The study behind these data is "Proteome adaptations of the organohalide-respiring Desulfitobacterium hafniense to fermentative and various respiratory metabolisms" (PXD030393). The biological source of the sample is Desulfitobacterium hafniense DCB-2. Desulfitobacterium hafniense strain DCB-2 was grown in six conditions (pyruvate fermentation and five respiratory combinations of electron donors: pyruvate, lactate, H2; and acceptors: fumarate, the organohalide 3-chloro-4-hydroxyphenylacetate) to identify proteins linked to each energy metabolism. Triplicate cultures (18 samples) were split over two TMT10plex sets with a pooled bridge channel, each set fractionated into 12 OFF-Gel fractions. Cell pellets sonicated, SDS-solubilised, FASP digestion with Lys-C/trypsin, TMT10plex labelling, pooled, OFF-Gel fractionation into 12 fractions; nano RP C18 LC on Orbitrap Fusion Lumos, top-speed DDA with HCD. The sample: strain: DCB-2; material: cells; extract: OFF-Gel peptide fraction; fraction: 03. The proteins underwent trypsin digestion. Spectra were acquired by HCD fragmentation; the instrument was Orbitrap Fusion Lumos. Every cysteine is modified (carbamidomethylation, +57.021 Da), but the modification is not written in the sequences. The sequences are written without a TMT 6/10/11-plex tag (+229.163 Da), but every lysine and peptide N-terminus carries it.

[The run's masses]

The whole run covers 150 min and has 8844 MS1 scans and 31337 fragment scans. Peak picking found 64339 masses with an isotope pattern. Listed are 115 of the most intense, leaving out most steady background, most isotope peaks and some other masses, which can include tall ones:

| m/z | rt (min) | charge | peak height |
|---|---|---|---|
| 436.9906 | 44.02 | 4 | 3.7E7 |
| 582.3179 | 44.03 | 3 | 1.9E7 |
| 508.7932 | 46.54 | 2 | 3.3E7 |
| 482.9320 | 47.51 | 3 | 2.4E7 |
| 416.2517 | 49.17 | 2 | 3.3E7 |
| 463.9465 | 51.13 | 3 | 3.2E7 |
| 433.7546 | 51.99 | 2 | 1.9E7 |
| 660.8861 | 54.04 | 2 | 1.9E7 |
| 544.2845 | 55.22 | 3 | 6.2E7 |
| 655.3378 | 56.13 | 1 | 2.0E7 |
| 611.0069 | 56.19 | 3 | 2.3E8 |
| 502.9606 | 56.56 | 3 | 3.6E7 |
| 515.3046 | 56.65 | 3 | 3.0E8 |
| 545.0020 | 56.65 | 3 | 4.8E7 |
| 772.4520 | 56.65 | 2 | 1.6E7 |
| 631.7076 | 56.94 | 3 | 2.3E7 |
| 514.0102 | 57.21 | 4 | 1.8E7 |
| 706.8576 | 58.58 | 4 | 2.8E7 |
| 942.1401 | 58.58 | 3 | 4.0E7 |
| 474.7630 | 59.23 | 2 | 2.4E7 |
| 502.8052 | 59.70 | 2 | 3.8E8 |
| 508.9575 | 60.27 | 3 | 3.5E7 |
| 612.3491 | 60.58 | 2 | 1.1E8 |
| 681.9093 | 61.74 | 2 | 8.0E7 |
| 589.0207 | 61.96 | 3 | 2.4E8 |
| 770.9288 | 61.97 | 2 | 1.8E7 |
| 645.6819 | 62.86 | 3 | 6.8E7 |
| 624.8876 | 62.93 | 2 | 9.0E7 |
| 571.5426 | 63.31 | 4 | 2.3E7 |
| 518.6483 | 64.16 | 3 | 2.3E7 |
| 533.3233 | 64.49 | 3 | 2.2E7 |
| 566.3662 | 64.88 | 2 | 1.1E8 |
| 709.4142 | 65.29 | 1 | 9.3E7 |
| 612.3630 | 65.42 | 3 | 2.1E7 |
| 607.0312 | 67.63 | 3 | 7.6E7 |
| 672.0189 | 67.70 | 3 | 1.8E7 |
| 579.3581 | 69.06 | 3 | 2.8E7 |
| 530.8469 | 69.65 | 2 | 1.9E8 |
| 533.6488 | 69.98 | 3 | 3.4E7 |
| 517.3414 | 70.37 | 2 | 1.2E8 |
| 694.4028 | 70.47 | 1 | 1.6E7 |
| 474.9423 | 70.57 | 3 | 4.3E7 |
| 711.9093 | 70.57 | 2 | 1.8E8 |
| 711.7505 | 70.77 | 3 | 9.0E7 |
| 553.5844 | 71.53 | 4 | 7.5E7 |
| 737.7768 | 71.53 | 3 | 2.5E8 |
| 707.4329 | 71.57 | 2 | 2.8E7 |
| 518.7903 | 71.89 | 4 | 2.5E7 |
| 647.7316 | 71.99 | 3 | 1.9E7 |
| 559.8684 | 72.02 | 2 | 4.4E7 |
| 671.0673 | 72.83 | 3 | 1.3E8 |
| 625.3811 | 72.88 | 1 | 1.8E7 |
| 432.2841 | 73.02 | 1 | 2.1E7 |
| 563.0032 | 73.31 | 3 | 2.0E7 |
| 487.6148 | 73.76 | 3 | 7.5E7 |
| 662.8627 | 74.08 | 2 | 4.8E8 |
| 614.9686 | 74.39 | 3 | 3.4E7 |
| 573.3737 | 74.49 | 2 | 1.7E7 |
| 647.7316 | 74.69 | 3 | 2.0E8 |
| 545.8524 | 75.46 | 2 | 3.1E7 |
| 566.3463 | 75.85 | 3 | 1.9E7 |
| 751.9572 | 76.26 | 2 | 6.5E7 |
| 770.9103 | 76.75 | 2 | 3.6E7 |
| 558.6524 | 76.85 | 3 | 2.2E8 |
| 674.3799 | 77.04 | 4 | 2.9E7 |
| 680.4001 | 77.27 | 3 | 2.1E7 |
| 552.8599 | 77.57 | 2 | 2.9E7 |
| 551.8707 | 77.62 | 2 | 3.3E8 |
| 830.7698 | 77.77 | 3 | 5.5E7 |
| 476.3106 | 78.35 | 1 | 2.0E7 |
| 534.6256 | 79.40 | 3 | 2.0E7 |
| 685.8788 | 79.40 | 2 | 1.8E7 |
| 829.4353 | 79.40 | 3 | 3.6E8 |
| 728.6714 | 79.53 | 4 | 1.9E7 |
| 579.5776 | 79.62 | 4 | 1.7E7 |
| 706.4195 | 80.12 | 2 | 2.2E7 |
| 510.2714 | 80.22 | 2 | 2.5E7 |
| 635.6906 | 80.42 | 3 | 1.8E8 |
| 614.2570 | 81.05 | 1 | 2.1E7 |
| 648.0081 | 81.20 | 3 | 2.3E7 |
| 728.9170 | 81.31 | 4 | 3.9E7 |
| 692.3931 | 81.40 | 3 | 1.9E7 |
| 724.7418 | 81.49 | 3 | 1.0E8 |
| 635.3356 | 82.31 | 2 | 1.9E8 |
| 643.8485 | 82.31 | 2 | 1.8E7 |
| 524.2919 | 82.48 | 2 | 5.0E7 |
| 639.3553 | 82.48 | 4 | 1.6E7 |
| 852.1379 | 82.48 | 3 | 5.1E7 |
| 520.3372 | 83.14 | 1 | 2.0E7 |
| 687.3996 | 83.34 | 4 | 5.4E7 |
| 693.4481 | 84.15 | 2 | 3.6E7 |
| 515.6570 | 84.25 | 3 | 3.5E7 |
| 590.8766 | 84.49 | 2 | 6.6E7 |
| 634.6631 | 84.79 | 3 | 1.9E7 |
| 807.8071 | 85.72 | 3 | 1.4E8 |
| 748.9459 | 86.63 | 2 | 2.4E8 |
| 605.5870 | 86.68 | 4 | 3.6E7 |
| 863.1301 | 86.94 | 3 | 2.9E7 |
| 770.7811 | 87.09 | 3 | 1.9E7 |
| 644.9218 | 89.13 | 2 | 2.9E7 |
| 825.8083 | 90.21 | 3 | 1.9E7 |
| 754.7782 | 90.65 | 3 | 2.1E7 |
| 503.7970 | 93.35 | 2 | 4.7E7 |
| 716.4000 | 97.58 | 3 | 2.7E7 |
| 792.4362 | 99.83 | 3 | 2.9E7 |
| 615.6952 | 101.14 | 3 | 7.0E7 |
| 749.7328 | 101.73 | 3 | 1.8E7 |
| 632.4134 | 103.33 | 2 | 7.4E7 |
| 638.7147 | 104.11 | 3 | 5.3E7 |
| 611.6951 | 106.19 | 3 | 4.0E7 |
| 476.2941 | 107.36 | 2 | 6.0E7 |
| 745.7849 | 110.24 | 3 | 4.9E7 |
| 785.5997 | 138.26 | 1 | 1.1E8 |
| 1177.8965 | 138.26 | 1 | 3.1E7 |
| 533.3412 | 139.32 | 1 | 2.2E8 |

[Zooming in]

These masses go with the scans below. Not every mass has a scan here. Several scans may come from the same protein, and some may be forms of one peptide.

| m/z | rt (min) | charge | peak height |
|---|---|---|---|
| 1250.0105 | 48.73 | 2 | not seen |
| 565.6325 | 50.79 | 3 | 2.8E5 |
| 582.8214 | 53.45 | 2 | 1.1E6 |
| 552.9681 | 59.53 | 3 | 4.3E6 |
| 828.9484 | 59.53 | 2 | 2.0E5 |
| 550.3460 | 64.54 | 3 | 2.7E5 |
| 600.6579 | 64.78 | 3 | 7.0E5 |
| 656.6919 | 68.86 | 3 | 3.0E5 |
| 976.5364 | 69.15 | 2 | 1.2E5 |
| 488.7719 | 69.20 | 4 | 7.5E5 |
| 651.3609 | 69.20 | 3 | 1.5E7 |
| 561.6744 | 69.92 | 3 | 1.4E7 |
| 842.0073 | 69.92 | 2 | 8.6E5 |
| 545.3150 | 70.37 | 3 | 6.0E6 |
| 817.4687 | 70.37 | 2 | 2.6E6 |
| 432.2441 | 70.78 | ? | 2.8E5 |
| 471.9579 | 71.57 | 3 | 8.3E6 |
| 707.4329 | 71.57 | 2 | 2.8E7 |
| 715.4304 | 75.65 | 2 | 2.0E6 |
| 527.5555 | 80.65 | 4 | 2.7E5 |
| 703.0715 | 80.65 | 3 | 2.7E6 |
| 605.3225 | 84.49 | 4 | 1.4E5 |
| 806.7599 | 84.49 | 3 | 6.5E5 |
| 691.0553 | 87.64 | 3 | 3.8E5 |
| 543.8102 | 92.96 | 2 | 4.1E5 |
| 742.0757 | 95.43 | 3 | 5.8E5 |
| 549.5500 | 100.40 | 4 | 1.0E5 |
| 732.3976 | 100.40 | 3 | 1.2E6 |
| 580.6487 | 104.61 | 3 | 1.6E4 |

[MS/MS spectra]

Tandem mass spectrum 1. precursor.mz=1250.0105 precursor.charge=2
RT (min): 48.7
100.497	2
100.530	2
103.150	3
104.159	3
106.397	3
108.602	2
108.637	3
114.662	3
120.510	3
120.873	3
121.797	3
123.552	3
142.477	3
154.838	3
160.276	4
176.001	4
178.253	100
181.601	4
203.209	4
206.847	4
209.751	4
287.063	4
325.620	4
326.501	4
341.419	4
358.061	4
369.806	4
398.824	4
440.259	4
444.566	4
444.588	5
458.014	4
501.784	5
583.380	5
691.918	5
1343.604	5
Annotation: -
Rank 1: unassigned

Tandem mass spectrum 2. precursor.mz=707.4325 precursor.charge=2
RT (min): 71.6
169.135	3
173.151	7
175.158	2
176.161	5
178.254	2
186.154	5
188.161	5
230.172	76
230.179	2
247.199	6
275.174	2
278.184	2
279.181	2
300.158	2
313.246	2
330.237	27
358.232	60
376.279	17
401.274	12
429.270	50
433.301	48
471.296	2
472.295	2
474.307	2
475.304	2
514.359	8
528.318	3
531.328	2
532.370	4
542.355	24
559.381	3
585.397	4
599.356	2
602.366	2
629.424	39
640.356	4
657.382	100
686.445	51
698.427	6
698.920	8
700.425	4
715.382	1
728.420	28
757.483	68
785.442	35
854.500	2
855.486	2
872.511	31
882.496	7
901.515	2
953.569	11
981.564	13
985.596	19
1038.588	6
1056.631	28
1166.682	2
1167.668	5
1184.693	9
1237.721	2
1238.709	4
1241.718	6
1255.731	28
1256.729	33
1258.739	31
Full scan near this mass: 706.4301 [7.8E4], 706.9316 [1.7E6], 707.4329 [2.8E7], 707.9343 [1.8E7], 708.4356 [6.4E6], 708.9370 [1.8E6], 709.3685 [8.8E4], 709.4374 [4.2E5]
Annotation:
y1+ +K	376.279
y2+ +G	433.301
y3+ +V	532.370
y4+ +P	629.424
y5+ +G	686.445
y6+ +A	757.483
y7+ +D	872.511
y8+ +L	985.596
y9+ +A	1056.631
b1+ +Q	358.232
b2+ +A	429.270
b3+ +L	542.355
b4+ +D	657.382
b5+ +A	728.420
b6+ +G	785.442
b7+ +P	882.496
b8+ +V	981.564
b9+ +G	1038.588
y7-H2O+	854.500
y7-NH3+	855.486
b4-NH3+	640.356
a1+	330.237
a2+	401.274
a3+	514.359
a5+	700.425
a8+	953.569
precursor-H2O++	698.427
precursor-NH3++	698.920
internal ALD	300.158
intact tag	230.172
Rank 1: QALDAGPVGK 0.99
From: Major membrane immunogen, membrane-anchored lipoprotein (Dhaf_1503, B8FP30)

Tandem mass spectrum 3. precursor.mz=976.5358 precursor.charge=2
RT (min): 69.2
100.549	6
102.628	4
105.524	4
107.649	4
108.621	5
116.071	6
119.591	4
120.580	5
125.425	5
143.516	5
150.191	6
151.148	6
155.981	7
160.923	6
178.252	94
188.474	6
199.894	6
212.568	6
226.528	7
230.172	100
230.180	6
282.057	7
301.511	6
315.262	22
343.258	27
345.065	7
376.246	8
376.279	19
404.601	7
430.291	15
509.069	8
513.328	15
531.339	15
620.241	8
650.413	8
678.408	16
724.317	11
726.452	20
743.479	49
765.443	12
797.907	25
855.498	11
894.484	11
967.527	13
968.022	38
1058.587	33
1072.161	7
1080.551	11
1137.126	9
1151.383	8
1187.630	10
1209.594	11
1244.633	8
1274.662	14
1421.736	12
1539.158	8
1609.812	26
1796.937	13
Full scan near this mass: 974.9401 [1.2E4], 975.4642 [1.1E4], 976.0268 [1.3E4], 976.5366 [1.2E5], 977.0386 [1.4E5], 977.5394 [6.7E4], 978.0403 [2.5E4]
Annotation:
y1+ +K	376.279
y4+ +PNR	743.479
y7+ +GEE	1058.587
y8+ +E	1187.630
y9+ +S	1274.662
y10+ +F	1421.736
y12+ +ST	1609.812
b1+ +I	343.258
b2+ +S	430.291
b3+ +T	531.339
b4+ +F	678.408
b5+ +S	765.443
b6+ +E	894.484
b8+ +GE	1080.551
b9+ +E	1209.594
y4-NH3+	726.452
y5-NH3+	855.498
b3-H2O+	513.328
a1+	315.262
a4+	650.413
precursor-H2O++	967.527
precursor-NH3++	968.022
intact tag	230.172
Rank 1: ISTFSEGEEPNRK 0.99
From: RNA-binding protein KhpB (khpB, B8G0L4)

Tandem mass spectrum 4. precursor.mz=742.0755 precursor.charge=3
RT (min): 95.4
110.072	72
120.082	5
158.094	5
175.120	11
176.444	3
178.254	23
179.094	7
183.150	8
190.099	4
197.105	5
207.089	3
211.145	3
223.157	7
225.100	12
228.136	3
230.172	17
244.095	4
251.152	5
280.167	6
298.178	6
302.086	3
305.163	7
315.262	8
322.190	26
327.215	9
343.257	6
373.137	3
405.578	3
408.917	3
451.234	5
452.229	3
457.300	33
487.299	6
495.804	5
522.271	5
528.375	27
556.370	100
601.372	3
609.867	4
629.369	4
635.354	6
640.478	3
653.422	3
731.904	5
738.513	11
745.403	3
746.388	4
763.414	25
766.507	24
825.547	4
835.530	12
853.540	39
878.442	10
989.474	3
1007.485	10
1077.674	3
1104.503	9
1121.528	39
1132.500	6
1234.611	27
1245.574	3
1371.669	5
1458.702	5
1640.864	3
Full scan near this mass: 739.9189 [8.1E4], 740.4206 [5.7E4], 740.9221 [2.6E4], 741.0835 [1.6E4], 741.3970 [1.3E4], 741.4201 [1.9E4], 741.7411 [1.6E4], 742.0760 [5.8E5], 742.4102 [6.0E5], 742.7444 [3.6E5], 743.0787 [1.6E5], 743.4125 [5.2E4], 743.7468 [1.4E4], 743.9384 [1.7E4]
Annotation:
y1+ +R	175.120
y2+ +F	322.190
y3+ +E	451.234
y4+ +A	522.271
y5+ +L	635.354
y6+ +Q	763.414
y7+ +D	878.442
y8+ +E	1007.485
y9+ +N	1121.528
y10+ +L	1234.611
y11+ +H	1371.669
y12+ +S	1458.702
b1+ +I	343.257
b3+ +GG	457.300
b4+ +V	556.370
b5+ +P	653.422
b6+ +I	766.507
b7+ +S	853.540
b8++ +H	495.804
y1-NH3+	158.094
y2-NH3+	305.163
y6-H2O+	745.403
y6-NH3+	746.388
y8-H2O+	989.474
y9-NH3+	1104.503
b7-H2O+	835.530
a1+	315.262
a4+	528.375
a6+	738.513
a7+	825.547
internal PI-CO	183.150
internal SH-CO	197.105
internal SH-H2O	207.089
internal PI	211.145
internal HL-CO	223.157
internal SH	225.100
internal LN	228.136
internal NE	244.095
internal HL	251.152
internal PIS-H2O	280.167
internal PIS	298.178
internal EDQ	373.137
internal SHLN	452.229
imm H	110.072
imm F	120.082
intact tag	230.172
Rank 1: IGGVPISHLNEDQLAEFR 0.99
From: ABC transporter related (Dhaf_0492, B8FU10)

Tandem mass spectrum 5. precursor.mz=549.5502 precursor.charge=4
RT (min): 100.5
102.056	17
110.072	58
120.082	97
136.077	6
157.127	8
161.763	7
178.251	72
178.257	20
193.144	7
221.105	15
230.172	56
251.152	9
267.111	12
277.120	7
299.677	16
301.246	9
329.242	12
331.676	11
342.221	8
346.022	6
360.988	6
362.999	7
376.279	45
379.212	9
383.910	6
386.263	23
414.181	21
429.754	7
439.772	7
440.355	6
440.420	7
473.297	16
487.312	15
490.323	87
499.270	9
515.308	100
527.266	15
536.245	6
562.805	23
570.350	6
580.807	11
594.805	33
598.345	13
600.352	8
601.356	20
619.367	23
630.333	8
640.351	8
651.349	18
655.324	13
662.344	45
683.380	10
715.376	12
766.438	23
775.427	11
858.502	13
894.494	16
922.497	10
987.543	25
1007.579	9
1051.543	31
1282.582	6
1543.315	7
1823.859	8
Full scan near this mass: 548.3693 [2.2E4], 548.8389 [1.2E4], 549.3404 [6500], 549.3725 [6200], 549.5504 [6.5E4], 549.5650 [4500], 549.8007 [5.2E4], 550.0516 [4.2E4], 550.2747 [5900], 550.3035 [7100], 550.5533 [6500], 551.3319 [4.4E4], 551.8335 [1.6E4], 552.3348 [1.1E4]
Annotation:
y1+ +K	376.279
y2+ +N	490.323
y3+ +E	619.367
y4+ +F	766.438
y5+ +Q	894.494
y6+ +L	1007.579
b1+ +V	329.242
b2+ +G	386.263
b3+ +E	515.308
b4+ +M[+15.9949]	662.344
b5+ +I	775.427
b6+ +F	922.497
b7+ +E	1051.543
b8++ +H	594.805
b9++ +L	651.349
b10++ +Q	715.376
y2-NH3+	473.297
y3-H2O+	601.356
b4-CH4SO+	598.345
b6-CH4SO+	858.502
b7-CH4SO+	987.543
a1+	301.246
a3+	487.312
internal HL	251.152
internal EH	267.111
internal FE	277.120
internal HLQ	379.212
internal FEH	414.181
internal IFEH	527.266
imm E	102.056
imm H	110.072
imm F	120.082
intact tag	230.172
Rank 1: VGEM[+15.9949]IFEHLQFENK 0.99
From: Uncharacterized protein (Dhaf_3280, B8G2E8)

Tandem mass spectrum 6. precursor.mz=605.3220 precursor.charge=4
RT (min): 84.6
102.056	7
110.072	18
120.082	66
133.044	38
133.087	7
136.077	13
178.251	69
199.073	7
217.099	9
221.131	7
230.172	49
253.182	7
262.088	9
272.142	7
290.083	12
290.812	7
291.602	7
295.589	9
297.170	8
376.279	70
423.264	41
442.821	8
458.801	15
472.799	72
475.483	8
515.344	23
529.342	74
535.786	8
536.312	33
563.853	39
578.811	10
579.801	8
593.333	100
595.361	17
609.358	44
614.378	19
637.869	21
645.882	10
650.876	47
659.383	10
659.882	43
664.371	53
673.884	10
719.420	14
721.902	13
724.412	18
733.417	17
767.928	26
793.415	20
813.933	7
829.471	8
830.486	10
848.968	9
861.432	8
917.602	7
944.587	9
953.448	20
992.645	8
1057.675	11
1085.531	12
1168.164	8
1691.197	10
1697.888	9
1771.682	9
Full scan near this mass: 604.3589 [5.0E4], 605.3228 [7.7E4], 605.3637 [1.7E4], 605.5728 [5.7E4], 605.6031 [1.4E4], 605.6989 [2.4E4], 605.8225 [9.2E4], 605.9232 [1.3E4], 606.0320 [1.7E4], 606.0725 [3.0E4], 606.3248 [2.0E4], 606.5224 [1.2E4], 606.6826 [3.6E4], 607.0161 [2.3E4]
Annotation:
y1+ +K	376.279
y2+ +C	536.312
y3+ +G	593.333
y3++	297.170
y4+ +A	664.371
y5+ +E	793.415
y6+ +C	953.448
b3++ +KEE	423.264
b4+ +V	944.587
b4++	472.799
b5+ +I	1057.675
b5++	529.342
b6++ +C	609.358
b7++ +T	659.882
b8++ +F	733.417
b7-H2O++	650.876
b8-H2O++	724.412
internal CT	262.088
internal CE	290.083
imm E	102.056
imm F	120.082
imm C(cam)	133.044
intact tag	230.172
Rank 1: KEEVICTFCEAGCK 0.99
From: 4Fe-4S ferredoxin, iron-sulphur binding, conserved site (Dhaf_3777, B8FRN3)

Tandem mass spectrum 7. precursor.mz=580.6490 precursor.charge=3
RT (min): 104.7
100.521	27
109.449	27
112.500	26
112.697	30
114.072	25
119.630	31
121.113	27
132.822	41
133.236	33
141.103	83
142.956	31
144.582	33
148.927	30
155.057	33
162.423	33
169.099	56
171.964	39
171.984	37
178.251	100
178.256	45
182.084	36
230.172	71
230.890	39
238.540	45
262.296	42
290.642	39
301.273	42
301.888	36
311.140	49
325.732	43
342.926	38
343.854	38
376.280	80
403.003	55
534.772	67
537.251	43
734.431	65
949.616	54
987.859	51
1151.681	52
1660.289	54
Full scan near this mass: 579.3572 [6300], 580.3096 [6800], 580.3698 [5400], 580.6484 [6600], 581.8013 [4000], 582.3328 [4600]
Annotation: -
Rank 1: not identified

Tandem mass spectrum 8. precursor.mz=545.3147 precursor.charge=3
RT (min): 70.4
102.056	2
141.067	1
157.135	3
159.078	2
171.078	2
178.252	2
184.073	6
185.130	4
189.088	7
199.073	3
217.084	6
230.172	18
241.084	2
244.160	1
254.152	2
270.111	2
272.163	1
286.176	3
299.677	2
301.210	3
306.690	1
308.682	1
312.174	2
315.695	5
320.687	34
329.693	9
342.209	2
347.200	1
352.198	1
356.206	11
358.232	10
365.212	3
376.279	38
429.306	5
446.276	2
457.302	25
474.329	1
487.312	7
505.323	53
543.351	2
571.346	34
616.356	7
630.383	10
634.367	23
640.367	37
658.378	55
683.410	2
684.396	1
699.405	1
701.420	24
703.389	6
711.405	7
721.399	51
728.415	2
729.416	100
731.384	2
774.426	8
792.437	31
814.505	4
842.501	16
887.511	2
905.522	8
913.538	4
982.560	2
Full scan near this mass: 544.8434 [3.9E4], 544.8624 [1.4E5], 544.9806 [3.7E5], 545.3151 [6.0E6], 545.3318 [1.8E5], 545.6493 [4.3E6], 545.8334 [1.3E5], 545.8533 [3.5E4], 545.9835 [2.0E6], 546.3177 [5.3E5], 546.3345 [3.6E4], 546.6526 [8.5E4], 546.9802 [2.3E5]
Annotation:
y1+ +K	376.279
y2+ +E	505.323
y3+ +E	634.367
y4+ +S	721.399
y5+ +A	792.437
y6+ +L	905.522
b1+ +A	301.210
b2+ +G	358.232
b3+ +V	457.302
b4+ +N	571.346
b5+ +S	658.378
b6+ +A	729.416
b7+ +L	842.501
b8+ +A	913.538
y2-H2O+	487.312
y2-H2O++	244.160
y3-H2O+	616.356
y3-H2O++	308.682
y4-H2O+	703.389
y4-H2O++	352.198
y5-H2O+	774.426
y6-H2O+	887.511
b5-H2O+	640.367
b6-H2O+	711.405
b9-H2O+	982.560
a3+	429.306
a4+	543.351
a5+	630.383
a6+	701.420
a7+	814.505
internal SA-H2O	141.067
internal AL-CO	157.135
internal SA	159.078
internal AL	185.130
internal SE-CO	189.088
internal SE-H2O	199.073
internal SE	217.084
internal SAL-H2O	254.152
internal SAL	272.163
imm E	102.056
intact tag	230.172
Rank 1: AGVNSALASEEK 0.99
From: non-specific serine/threonine protein kinase (Dhaf_3844, B8FS72)

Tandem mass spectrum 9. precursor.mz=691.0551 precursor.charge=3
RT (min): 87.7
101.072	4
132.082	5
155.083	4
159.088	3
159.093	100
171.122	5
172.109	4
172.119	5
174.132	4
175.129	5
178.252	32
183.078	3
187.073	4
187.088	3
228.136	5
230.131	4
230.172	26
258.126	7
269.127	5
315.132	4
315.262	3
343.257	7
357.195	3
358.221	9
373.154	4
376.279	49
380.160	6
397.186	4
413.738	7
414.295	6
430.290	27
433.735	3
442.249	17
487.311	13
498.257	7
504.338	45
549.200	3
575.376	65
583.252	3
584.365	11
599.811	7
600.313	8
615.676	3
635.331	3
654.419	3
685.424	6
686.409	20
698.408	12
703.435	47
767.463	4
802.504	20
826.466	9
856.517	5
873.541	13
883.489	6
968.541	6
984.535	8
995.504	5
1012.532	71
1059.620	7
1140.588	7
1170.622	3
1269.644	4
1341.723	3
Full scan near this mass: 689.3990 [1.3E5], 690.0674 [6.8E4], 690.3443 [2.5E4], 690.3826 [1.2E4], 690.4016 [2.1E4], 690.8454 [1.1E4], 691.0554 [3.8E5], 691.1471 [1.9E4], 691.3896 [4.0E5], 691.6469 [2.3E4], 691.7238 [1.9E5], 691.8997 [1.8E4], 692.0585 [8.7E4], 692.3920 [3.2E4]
Annotation:
y1+ +K	376.279
y2+ +Q	504.338
y3+ +A	575.376
y4+ +Q	703.435
y5+ +V	802.504
y6+ +A	873.541
y7+ +W	1059.620
b1+ +L	343.257
b2+ +A	414.295
b4+ +P[+15.9949]G	584.365
b5+ +N	698.408
b6+ +Q	826.466
b7+ +G	883.489
b8+ +E	1012.532
b10+ +WA	1269.644
y2-NH3+	487.311
y4-H2O+	685.424
y4-NH3+	686.409
y6-NH3+	856.517
b8-NH3+	995.504
a1+	315.262
a8+	984.535
internal GE	187.073
internal VQ	228.136
internal WA-CO	230.131
internal WA	258.126
internal QGE	315.132
internal WAV	357.195
internal GEW	373.154
imm Q	101.072
imm W	159.093
intact tag	230.172
Rank 1: LAP[+15.9949]GNQGEWAVQAQK 0.70
From: Major membrane immunogen, membrane-anchored lipoprotein (Dhaf_1503, B8FP30), if the peptide is right

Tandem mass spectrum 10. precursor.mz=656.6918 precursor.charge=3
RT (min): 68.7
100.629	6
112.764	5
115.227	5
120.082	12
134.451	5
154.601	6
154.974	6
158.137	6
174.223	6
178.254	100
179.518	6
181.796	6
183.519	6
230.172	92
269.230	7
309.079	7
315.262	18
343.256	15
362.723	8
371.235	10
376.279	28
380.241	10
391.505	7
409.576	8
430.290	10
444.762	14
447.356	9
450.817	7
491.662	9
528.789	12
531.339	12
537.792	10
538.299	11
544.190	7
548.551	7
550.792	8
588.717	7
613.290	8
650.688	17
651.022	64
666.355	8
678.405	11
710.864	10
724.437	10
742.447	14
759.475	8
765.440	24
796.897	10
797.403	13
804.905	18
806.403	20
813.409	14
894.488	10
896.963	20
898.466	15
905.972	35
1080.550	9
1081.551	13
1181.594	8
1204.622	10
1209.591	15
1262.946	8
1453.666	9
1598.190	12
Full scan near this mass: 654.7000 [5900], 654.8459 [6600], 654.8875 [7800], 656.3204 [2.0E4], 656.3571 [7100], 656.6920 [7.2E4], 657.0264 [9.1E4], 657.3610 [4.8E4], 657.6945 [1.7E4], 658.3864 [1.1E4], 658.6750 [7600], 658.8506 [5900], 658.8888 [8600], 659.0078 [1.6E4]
Against scan 3, the neutral mass is about 16.00 Da heavier. The peaks in common include scan 3's b2+, b3+, b4+, b5+, b6+, b8+, b9+ and y1+. Shifted by that mass: that scan's y4+ to 759.475.
Annotation:
y1+ +K	376.279
y4+ +P[+15.9949]NR	759.475
y4++	380.241
y5++ +E	444.762
y7++ +GE	537.792
y12++	813.409
b1+ +I	343.256
b2+ +S	430.290
b3+ +T	531.339
b4+ +F	678.405
b5+ +S	765.440
b6+ +E	894.488
b8+ +GE	1080.550
b9+ +E	1209.591
b12++ +P[+15.9949]NR	796.897
y4-NH3+	742.447
y7-H2O++	528.789
a1+	315.262
a9+	1181.594
precursor-H2O+++	650.688
precursor-NH3+++	651.022
imm F	120.082
intact tag	230.172
b12++ 13C	797.403
Rank 1: ISTFSEGEEP[+15.9949]NRK 0.70
From: RNA-binding protein KhpB (khpB, B8G0L4), if the peptide is right

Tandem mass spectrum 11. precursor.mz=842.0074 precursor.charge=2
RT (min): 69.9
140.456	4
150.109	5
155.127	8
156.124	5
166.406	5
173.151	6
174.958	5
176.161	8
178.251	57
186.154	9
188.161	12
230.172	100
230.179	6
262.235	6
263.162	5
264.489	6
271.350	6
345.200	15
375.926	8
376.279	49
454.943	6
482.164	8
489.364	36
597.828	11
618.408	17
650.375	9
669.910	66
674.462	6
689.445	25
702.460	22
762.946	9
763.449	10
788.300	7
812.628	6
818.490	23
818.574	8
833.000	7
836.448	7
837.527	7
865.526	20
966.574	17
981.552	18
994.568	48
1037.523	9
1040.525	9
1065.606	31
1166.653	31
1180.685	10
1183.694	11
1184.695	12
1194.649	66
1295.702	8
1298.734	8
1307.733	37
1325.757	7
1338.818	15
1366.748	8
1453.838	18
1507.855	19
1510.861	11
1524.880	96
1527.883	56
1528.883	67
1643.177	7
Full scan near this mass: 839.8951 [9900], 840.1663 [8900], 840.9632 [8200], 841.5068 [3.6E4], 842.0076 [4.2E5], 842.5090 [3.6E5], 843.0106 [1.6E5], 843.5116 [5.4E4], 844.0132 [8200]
Annotation:
y1+ +K	376.279
y2+ +L	489.364
y3+ +E	618.408
y4+ +A	689.445
y5+ +E	818.490
y6+ +Y	981.552
y7+ +K	1338.818
y7++	669.910
b1+ +D	345.200
b2+ +K	702.460
b3+ +Y	865.526
b4+ +E	994.568
b5+ +A	1065.606
b6+ +E	1194.649
b6++	597.828
b7+ +L	1307.733
a2+	674.462
a3+	837.527
a4+	966.574
a6+	1166.653
precursor-H2O++	833.000
internal KYE	650.375
intact tag	230.172
Rank 1: DKYEAELK 0.99
From: Uncharacterized protein (Dhaf_3280, B8G2E8)

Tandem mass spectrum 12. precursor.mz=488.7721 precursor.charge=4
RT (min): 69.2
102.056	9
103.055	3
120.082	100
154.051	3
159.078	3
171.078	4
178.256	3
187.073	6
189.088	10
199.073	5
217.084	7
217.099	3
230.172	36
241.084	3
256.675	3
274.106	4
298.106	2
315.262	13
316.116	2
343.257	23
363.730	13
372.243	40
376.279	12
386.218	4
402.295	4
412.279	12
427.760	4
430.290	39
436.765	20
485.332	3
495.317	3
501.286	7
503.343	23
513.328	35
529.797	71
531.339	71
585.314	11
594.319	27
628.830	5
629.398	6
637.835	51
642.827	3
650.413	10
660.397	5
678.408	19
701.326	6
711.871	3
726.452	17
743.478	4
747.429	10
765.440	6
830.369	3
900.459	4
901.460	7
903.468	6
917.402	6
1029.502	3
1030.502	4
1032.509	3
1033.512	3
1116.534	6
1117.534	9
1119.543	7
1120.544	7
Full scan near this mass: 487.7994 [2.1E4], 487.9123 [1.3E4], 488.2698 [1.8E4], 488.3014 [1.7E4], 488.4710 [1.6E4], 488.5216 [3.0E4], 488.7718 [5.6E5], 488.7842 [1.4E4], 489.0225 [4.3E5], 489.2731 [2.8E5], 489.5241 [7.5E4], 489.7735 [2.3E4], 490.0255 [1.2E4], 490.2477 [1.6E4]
The same neutral mass as scan 3, in a different charge state and at about the same time. Shared peaks include that scan's b1+, b2+, b3+, b4+, b5+, y1+ and y4+.
Annotation:
y1+ +K	376.279
y4+ +PNR	743.478
y4++	372.243
y5++ +E	436.765
y6++ +E	501.286
y7++ +G	529.797
y8++ +E	594.319
y9++ +S	637.835
b1+ +I	343.257
b2+ +S	430.290
b3+ +T	531.339
b4+ +F	678.408
b5+ +S	765.440
y3-NH3+	629.398
y4-NH3+	726.452
y4-NH3++	363.730
y5-H2O++	427.760
y8-H2O++	585.314
y9-H2O++	628.830
b2-H2O+	412.279
b3-H2O+	513.328
b4-H2O+	660.397
b5-H2O+	747.429
a1+	315.262
a2+	402.295
a3+	503.343
a4+	650.413
internal EG-CO	159.078
internal ST-H2O	171.078
internal EG	187.073
internal ST	189.088
internal SE-H2O	199.073
internal SE	217.084
internal SEG	274.106
internal EGE-H2O	298.106
internal EGE	316.116
imm E	102.056
imm F	120.082
intact tag	230.172
Rank 1: ISTFSEGEEPNRK 0.99
From: RNA-binding protein KhpB (khpB, B8G0L4)

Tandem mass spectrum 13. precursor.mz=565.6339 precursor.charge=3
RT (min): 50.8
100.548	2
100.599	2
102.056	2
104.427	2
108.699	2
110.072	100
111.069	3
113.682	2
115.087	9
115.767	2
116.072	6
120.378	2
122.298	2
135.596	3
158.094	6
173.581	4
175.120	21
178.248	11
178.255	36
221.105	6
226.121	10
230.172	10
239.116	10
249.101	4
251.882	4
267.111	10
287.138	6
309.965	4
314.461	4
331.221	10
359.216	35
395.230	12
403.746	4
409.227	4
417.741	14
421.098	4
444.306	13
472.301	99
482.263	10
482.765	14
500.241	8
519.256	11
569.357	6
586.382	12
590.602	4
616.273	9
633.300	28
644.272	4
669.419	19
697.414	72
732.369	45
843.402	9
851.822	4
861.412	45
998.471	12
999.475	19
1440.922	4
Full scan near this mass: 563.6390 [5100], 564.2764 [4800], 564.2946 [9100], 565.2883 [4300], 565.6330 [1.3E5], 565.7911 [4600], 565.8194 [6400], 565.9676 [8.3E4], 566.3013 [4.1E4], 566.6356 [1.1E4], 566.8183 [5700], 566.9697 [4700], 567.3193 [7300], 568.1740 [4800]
Annotation:
y1+ +R	175.120
y4+ +SQE	519.256
y5+ +N	633.300
y6+ +V	732.369
y7+ +E	861.412
y8+ +H	998.471
b1+ +E	359.216
b2+ +I	472.301
b3+ +P	569.357
b4+ +Q	697.414
b5++ +H	417.741
b6++ +E	482.263
y1-NH3+	158.094
y2-NH3+	287.138
y5-NH3+	616.273
y7-H2O+	843.402
b5-NH3++	409.227
a1+	331.221
a2+	444.306
a4+	669.419
internal PQ	226.121
internal HE-CO	239.116
internal HE-H2O	249.101
internal HE	267.111
imm E	102.056
imm H	110.072
intact tag	230.172
Rank 1: EIPQHEVNSQER 0.99
From: Aminotransferase class V (Dhaf_2388, B8FTI3)

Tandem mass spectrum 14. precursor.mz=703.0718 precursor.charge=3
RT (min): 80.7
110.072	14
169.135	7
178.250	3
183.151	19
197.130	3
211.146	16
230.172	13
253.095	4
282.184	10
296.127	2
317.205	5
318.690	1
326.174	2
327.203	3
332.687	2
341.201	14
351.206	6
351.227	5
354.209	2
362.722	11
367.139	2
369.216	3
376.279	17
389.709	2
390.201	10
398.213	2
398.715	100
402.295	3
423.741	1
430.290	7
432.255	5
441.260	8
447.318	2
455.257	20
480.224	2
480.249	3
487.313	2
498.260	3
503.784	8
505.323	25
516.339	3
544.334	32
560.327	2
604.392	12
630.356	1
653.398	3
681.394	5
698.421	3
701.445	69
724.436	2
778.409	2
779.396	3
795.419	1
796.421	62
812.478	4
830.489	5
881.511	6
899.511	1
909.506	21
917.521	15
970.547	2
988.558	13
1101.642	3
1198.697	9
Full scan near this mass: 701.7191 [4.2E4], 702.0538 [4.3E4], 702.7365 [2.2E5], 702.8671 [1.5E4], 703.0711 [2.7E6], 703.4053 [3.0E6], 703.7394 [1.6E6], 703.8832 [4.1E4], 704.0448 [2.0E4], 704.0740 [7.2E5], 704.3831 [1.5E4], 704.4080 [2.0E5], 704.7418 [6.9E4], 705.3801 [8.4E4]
Annotation:
y1+ +K	376.279
y2+ +E	505.323
y3+ +V	604.392
y4+ +P	701.445
y4++	351.227
y5+ +E	830.489
y6+ +S	917.521
y7+ +A	988.558
y8+ +L	1101.642
y9+ +P	1198.697
b1+ +S	317.205
b2+ +I	430.290
b3+ +N	544.334
b4+ +H	681.394
b4++	341.201
b5+ +D	796.421
b5++	398.715
b6+ +I	909.506
b6++	455.257
b7++ +P	503.784
b8++ +L	560.327
y2-H2O+	487.313
y5-H2O+	812.478
y6-H2O+	899.511
y7-H2O+	970.547
b4-NH3++	332.687
b5-H2O+	778.409
b5-NH3+	779.396
b5-H2O++	389.709
b5-NH3++	390.201
b10-H2O++	630.356
a2+	402.295
a3+	516.339
a4+	653.398
a6+	881.511
internal PV-CO	169.135
internal IP-CO	183.151
internal PV	197.130
internal IP	211.146
internal HD	253.095
internal PLA	282.184
internal DIP	326.174
internal NHD	367.139
internal PLAS	369.216
internal INHD	480.224
internal PLASE	498.260
imm H	110.072
intact tag	230.172
Rank 1: SINHDIPLASEPVEK 0.99
From: Uncharacterized protein (Dhaf_3062, B8G024)

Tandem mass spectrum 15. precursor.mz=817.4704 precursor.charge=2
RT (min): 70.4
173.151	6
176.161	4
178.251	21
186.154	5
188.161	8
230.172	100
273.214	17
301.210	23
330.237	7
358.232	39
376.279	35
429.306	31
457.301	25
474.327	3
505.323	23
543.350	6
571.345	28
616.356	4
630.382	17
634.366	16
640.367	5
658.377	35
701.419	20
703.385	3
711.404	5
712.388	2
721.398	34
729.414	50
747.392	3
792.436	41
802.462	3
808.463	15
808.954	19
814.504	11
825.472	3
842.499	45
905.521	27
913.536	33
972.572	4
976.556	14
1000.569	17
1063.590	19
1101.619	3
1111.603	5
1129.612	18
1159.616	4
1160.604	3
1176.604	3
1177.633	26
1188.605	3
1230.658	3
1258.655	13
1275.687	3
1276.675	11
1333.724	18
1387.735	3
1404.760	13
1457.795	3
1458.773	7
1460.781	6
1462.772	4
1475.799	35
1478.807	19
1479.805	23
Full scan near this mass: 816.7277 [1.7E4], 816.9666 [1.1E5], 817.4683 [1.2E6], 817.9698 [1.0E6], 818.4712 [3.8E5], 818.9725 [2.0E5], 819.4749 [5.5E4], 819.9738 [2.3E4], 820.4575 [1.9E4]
The same neutral mass as scan 8, in a different charge state and at about the same time. Shared peaks include scan 8's b7+, b8+, y1+, y2+, y3+, y4+, y5+ and y6+.
Annotation:
y1+ +K	376.279
y2+ +E	505.323
y3+ +E	634.366
y4+ +S	721.398
y5+ +A	792.436
y6+ +L	905.521
y7+ +A	976.556
y8+ +S	1063.590
y9+ +N	1177.633
y11+ +GV	1333.724
b1+ +A	301.210
b2+ +G	358.232
b3+ +V	457.301
b4+ +N	571.345
b5+ +S	658.377
b6+ +A	729.414
b7+ +L	842.499
b8+ +A	913.536
b9+ +S	1000.569
b10+ +E	1129.612
b11+ +E	1258.655
y3-H2O+	616.356
y4-H2O+	703.385
y9-H2O+	1159.616
y9-NH3+	1160.604
b5-H2O+	640.367
b6-H2O+	711.404
b6-NH3+	712.388
b7-NH3+	825.472
b10-H2O+	1111.603
a1+	273.214
a2+	330.237
a3+	429.306
a4+	543.350
a5+	630.382
a6+	701.419
a7+	814.504
a9+	972.572
a10+	1101.619
a11+	1230.658
precursor-H2O++	808.463
precursor-NH3++	808.954
intact tag	230.172
Rank 1: AGVNSALASEEK 0.99
From: non-specific serine/threonine protein kinase (Dhaf_3844, B8FS72)

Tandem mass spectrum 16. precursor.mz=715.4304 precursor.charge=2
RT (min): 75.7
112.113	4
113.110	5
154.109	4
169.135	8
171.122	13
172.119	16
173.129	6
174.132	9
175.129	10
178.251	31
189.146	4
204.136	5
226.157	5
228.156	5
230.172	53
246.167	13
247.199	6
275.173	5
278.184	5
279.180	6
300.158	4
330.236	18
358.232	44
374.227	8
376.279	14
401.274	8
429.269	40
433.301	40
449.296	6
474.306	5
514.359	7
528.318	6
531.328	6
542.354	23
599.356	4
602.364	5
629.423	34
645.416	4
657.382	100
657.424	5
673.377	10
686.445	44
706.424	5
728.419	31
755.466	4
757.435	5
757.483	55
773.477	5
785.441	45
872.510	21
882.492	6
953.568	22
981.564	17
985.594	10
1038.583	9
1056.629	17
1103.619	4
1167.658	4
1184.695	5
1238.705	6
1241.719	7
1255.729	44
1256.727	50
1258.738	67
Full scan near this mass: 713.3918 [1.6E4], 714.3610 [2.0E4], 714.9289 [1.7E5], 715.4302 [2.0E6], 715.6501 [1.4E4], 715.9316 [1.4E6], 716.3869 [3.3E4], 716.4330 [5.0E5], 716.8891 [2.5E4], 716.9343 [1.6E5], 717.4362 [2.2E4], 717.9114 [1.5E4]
Annotation: -
Rank 1: unknown

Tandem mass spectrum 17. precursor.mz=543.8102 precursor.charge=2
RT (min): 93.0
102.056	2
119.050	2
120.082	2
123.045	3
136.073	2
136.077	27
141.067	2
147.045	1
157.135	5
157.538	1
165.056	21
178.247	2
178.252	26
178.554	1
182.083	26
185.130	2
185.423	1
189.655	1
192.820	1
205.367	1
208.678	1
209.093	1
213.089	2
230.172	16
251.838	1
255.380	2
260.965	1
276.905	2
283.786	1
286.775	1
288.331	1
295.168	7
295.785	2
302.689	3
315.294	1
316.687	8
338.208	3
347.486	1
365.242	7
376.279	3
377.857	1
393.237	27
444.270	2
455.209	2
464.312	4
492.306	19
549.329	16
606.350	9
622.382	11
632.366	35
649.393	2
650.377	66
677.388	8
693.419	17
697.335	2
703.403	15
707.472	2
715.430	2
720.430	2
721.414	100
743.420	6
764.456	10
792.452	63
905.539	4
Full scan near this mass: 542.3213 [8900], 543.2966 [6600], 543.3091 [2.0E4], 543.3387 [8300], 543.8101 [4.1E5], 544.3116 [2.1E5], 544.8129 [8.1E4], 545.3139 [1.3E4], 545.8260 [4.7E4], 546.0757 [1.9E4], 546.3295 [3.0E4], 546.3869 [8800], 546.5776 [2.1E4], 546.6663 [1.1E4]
Annotation:
y1+ +Y	182.083
y2+ +L	295.168
b1+ +Y	393.237
b2+ +V	492.306
b3+ +G	549.329
b4+ +T	650.377
b5+ +A	721.414
b6+ +A	792.452
b7+ +L	905.539
b4-H2O+	632.366
b5-H2O+	703.403
a1+	365.242
a2+	464.312
a4+	622.382
a5+	693.419
a6+	764.456
internal AL-CO	157.135
internal AL	185.130
imm Y	136.077
intact tag	230.172
Rank 1: YVGTAALY 0.99
From: Trigger factor 1 (tig1, Q24SJ8)

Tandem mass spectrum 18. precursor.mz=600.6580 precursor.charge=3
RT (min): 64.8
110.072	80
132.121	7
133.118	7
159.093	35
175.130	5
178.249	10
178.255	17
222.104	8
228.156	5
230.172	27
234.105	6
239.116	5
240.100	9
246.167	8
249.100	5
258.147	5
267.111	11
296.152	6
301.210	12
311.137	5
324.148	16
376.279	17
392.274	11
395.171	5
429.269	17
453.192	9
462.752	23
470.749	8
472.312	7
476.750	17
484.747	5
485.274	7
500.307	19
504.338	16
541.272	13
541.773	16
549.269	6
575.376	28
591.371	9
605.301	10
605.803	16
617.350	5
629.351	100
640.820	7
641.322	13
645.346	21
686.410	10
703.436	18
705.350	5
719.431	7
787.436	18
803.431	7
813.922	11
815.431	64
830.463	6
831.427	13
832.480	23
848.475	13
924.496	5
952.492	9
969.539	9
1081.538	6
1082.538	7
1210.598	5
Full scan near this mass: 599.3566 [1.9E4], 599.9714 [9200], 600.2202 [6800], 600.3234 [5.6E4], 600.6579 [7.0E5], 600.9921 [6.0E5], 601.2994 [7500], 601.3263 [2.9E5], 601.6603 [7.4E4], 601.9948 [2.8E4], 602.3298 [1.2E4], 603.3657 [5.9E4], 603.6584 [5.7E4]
Annotation: -
Rank 1: no reliable match

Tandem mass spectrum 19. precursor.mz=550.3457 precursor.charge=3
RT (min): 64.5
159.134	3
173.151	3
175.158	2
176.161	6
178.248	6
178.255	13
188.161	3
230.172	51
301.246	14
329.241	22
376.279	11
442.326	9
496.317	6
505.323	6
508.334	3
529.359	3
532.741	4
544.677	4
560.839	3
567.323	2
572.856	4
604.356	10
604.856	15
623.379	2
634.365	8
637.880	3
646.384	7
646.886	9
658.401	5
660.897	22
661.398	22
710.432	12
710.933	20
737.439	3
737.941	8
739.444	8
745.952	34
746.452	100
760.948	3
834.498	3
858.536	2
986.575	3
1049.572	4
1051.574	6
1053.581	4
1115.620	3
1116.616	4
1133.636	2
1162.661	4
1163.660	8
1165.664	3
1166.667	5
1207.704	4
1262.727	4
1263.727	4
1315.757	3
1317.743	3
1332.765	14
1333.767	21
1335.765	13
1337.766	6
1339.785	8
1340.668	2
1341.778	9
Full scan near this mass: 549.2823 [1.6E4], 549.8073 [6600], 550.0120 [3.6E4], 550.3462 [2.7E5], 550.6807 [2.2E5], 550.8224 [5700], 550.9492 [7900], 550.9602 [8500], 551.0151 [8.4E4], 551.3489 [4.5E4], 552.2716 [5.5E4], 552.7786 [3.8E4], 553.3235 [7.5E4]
Annotation:
y1+ +K	376.279
y2+ +E	505.323
y3+ +E	634.365
y4++ +K	496.317
y5++ +E	560.839
y6+ +S	1207.704
y6++	604.356
y7++ +I	660.897
b1+ +V	329.241
b2+ +I	442.326
b3+ +S	529.359
b4+ +E	658.401
b5++ +K	508.334
b6++ +E	572.856
a1+	301.246
intact tag	230.172
y6++ 13C	604.856
y7++ 13C	661.398
Rank 1: VISEKEEK 0.99
From: DEAD/DEAH box helicase domain protein (Dhaf_2927, B8FYM7)

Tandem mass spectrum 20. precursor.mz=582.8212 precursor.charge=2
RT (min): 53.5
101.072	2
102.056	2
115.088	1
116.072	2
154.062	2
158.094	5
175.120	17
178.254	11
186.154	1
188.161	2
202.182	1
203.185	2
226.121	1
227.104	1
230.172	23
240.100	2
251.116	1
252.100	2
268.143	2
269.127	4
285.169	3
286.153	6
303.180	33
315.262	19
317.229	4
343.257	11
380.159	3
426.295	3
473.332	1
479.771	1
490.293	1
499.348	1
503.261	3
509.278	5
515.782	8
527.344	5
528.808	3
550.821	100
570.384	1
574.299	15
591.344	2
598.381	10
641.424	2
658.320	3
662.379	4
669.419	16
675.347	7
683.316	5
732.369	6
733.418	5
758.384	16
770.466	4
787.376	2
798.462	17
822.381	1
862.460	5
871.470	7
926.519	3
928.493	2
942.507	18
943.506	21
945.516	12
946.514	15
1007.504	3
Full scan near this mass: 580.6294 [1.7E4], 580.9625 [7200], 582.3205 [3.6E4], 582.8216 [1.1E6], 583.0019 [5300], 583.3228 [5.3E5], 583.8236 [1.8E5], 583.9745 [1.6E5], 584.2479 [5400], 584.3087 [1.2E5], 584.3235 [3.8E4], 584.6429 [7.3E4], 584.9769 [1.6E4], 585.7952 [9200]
Annotation:
y1+ +R	175.120
y2+ +Q	303.180
y4+ +AE	503.261
y5+ +A	574.299
y6+ +T	675.347
y7+ +M[+15.9949]	822.381
b1+ +L	343.257
b2+ +M[+15.9949]	490.293
b3+ +T	591.344
b4+ +A	662.379
b5+ +A	733.418
b6+ +E	862.460
y1-NH3+	158.094
y2-H2O+	285.169
y2-NH3+	286.153
y6-NH3+	658.320
y7-CH4SO+	758.384
b2-CH4SO+	426.295
b3-CH4SO+	527.344
b4-CH4SO+	598.381
b5-CH4SO+	669.419
b6-CH4SO+	798.462
b7-CH4SO+	926.519
a1+	315.262
precursor-CH4SO++	550.821
imm Q	101.072
imm E	102.056
intact tag	230.172
Rank 1: LM[+15.9949]TAAEQR 0.99
From: Trigger factor 1 (tig1, Q24SJ8)

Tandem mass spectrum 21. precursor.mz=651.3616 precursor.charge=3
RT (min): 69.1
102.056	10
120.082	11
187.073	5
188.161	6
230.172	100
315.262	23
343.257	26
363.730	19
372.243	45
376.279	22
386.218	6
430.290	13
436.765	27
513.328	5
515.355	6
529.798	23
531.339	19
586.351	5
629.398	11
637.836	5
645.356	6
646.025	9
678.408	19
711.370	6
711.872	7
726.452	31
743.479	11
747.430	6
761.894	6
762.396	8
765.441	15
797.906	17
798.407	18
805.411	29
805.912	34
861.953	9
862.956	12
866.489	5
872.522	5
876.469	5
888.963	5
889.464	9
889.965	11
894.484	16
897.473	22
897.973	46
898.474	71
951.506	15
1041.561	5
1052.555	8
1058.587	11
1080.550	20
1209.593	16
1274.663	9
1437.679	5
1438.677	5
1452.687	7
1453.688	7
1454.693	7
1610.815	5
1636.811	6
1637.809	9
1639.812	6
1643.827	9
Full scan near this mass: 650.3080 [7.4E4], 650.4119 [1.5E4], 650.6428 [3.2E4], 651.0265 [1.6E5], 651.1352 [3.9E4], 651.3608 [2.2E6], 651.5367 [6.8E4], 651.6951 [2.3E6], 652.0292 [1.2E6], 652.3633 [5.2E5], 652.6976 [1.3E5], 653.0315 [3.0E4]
The same neutral mass as scan 12, at another charge and at about the same time. The peaks in common include that scan's b4+, b5+, y1+, y4+, y4++, y5++, y7++ and y9++.
Annotation:
y1+ +K	376.279
y4+ +PNR	743.479
y4++	372.243
y5+ +E	872.522
y5++	436.765
y7+ +GE	1058.587
y7++	529.798
y9+ +SE	1274.663
y9++	637.836
y10++ +F	711.370
y11++ +T	761.894
y12++ +S	805.411
b1+ +I	343.257
b2+ +S	430.290
b3+ +T	531.339
b4+ +F	678.408
b5+ +S	765.441
b6+ +E	894.484
b7+ +G	951.506
b8+ +E	1080.550
b9+ +E	1209.593
y2-NH3+	515.355
y3-NH3+	629.398
y4-NH3+	726.452
y4-NH3++	363.730
y7-NH3+	1041.561
b3-H2O+	513.328
b5-H2O+	747.430
b6-H2O+	876.469
a1+	315.262
a6+	866.489
a8+	1052.555
precursor-H2O+++	645.356
internal EG	187.073
imm E	102.056
imm F	120.082
intact tag	230.172
y10++ 13C	711.872
y11++ 13C	762.396
y12++ 13C	805.912
Rank 1: ISTFSEGEEPNRK 0.99
From: RNA-binding protein KhpB (khpB, B8G0L4)

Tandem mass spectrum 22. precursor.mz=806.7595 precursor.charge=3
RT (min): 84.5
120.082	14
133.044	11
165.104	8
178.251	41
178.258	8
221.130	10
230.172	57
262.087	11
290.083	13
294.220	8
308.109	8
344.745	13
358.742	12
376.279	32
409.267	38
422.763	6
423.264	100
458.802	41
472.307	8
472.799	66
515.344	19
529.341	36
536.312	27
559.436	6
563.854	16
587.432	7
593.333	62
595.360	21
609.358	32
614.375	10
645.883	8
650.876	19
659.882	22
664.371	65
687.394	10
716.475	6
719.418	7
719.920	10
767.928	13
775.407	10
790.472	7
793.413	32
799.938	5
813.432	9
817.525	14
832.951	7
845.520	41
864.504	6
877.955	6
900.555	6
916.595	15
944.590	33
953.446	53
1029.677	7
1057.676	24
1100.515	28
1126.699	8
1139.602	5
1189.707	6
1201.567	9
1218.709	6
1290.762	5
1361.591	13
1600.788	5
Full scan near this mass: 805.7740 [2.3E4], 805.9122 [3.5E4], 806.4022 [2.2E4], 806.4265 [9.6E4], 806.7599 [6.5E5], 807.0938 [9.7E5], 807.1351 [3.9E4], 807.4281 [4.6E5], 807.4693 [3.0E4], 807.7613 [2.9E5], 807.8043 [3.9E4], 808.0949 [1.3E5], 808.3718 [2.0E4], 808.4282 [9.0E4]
The same neutral mass as scan 6, in a different charge state and at about the same time. Shared peaks include scan 6's b6++, b7++, y1+, y2+, y3+, y4+, y5+ and y6+.
Annotation:
y1+ +K	376.279
y2+ +C	536.312
y3+ +G	593.333
y4+ +A	664.371
y5+ +E	793.413
y6+ +C	953.446
y7+ +F	1100.515
y8+ +T	1201.567
y9+ +C	1361.591
b1+ +K	587.432
b1++	294.220
b2+ +E	716.475
b2++	358.742
b3+ +E	845.520
b3++	423.264
b4+ +V	944.590
b4++	472.799
b5+ +I	1057.676
b5++	529.341
b6++ +C	609.358
b7++ +T	659.882
b9++ +FC	813.432
b10++ +E	877.955
y5-H2O+	775.407
b7-H2O++	650.876
a1+	559.436
a3+	817.525
a4+	916.595
a5+	1029.677
internal CT	262.087
internal CE	290.083
internal FC	308.109
imm F	120.082
imm C(cam)	133.044
intact tag	230.172
Rank 1: KEEVICTFCEAGCK 0.99
From: 4Fe-4S ferredoxin, iron-sulphur binding, conserved site (Dhaf_3777, B8FRN3)

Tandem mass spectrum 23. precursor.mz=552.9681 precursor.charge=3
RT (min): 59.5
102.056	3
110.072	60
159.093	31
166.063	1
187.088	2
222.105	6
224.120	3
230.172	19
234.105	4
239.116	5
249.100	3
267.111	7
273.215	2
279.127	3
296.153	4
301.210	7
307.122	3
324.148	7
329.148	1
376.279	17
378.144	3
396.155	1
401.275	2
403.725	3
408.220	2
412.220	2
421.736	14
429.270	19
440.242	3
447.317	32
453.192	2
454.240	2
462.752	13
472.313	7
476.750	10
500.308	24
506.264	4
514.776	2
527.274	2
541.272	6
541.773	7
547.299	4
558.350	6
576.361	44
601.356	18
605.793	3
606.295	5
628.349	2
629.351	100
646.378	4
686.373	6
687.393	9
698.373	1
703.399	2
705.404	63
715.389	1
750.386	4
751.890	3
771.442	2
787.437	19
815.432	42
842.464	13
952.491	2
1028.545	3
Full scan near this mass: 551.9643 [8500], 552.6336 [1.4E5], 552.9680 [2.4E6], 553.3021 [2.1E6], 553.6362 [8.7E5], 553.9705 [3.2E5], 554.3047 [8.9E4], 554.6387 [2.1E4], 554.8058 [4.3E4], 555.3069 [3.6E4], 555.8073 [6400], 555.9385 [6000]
Annotation:
y1+ +K	376.279
y2+ +A	447.317
y3+ +Q[+0.9840]	576.361
y4+ +E	705.404
y5+ +H	842.464
y5++	421.736
y6+ +W	1028.545
y6++	514.776
b1+ +A	301.210
b2+ +Q	429.270
b3+ +A	500.308
b4+ +E	629.351
b5+ +W	815.432
b6+ +H	952.491
b6++	476.750
b7++ +E	541.272
b8++ +Q[+0.9840]	605.793
y3-H2O+	558.350
y4-H2O+	687.393
y6-NH3++	506.264
a1+	273.215
a2+	401.275
a3+	472.313
a4+	601.356
a5+	787.437
internal HE-CO	239.116
internal HE-H2O	249.100
internal HE	267.111
internal WH-CO	296.153
internal WH	324.148
internal QAE	329.148
internal HEQ[+0.9840]-H2O	378.144
internal HEQ[+0.9840]	396.155
internal EWH	453.192
imm E	102.056
imm H	110.072
imm W	159.093
intact tag	230.172
b7++ 13C	541.773
b8++ 13C	606.295
Rank 1: AQAEWHEQ[+0.9840]AK 0.99
From: Major membrane immunogen, membrane-anchored lipoprotein (Dhaf_1503, B8FP30)

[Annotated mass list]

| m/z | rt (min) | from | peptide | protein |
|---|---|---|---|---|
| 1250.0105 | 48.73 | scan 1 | unknown | - |
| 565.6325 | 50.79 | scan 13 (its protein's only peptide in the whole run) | EIPQHEVNSQER | Aminotransferase class V (B8FTI3) (rests on one peptide) |
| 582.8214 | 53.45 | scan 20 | LM[+15.9949]TAAEQR | tig1 |
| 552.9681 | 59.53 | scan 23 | AQAEWHEQ[+0.9840]AK | Major membrane immunogen, membrane-anchored lipoprotein (B8FP30) |
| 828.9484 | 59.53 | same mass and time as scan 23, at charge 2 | AQAEWHEQ[+0.9840]AK | Major membrane immunogen, membrane-anchored lipoprotein (B8FP30) |
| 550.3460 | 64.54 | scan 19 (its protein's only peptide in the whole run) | VISEKEEK | DEAD/DEAH box helicase domain protein (B8FYM7) (rests on one peptide) |
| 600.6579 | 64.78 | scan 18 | unknown | - |
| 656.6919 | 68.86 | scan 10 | ISTFSEGEEP[+15.9949]NRK (uncertain) | khpB, if the peptide is right |
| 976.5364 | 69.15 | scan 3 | ISTFSEGEEPNRK | khpB |
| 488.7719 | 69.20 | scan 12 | ISTFSEGEEPNRK | khpB |
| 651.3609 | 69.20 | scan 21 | ISTFSEGEEPNRK | khpB |
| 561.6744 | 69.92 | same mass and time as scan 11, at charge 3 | DKYEAELK | Uncharacterized protein (B8G2E8) |
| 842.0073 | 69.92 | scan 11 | DKYEAELK | Uncharacterized protein (B8G2E8) |
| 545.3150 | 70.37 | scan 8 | AGVNSALASEEK | non-specific serine/threonine protein kinase (B8FS72) |
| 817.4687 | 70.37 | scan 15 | AGVNSALASEEK | non-specific serine/threonine protein kinase (B8FS72) |
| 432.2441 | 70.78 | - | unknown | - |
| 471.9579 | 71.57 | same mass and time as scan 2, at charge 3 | QALDAGPVGK | Major membrane immunogen, membrane-anchored lipoprotein (B8FP30) |
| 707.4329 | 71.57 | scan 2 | QALDAGPVGK | Major membrane immunogen, membrane-anchored lipoprotein (B8FP30) |
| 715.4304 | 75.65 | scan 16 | unknown | - |
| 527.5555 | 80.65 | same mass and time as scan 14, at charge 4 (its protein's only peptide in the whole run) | SINHDIPLASEPVEK | Uncharacterized protein (B8G024) (rests on one peptide) |
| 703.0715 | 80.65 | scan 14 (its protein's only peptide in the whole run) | SINHDIPLASEPVEK | Uncharacterized protein (B8G024) (rests on one peptide) |
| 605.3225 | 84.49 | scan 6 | KEEVICTFCEAGCK | 4Fe-4S ferredoxin, iron-sulphur binding, conserved site (B8FRN3) |
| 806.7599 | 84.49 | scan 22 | KEEVICTFCEAGCK | 4Fe-4S ferredoxin, iron-sulphur binding, conserved site (B8FRN3) |
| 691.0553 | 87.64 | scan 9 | LAP[+15.9949]GNQGEWAVQAQK (uncertain) | Major membrane immunogen, membrane-anchored lipoprotein (B8FP30), if the peptide is right |
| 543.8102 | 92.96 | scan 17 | YVGTAALY | tig1 |
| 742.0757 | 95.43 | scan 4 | IGGVPISHLNEDQLAEFR | ABC transporter related (B8FU10) |
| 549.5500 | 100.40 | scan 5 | VGEM[+15.9949]IFEHLQFENK | Uncharacterized protein (B8G2E8) |
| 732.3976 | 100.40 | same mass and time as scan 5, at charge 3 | VGEM[+15.9949]IFEHLQFENK | Uncharacterized protein (B8G2E8) |
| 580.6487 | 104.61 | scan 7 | unknown | - |

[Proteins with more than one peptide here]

- Scans 2 and 23: 2 peptides of Major membrane immunogen, membrane-anchored lipoprotein (Dhaf_1503, B8FP30). These scans cover residues 157-166 and 232-241 of its 415 residues. Scan 9 may belong here too.
- Scans 5 and 11: 2 peptides of Uncharacterized protein (Dhaf_3280, B8G2E8). These scans cover residues 140-147 and 323-336 of its 369 residues.
- Scans 17 and 20: 2 peptides of Trigger factor 1 (tig1, Q24SJ8). These scans cover residues 57-64 and 275-282 of its 426 residues.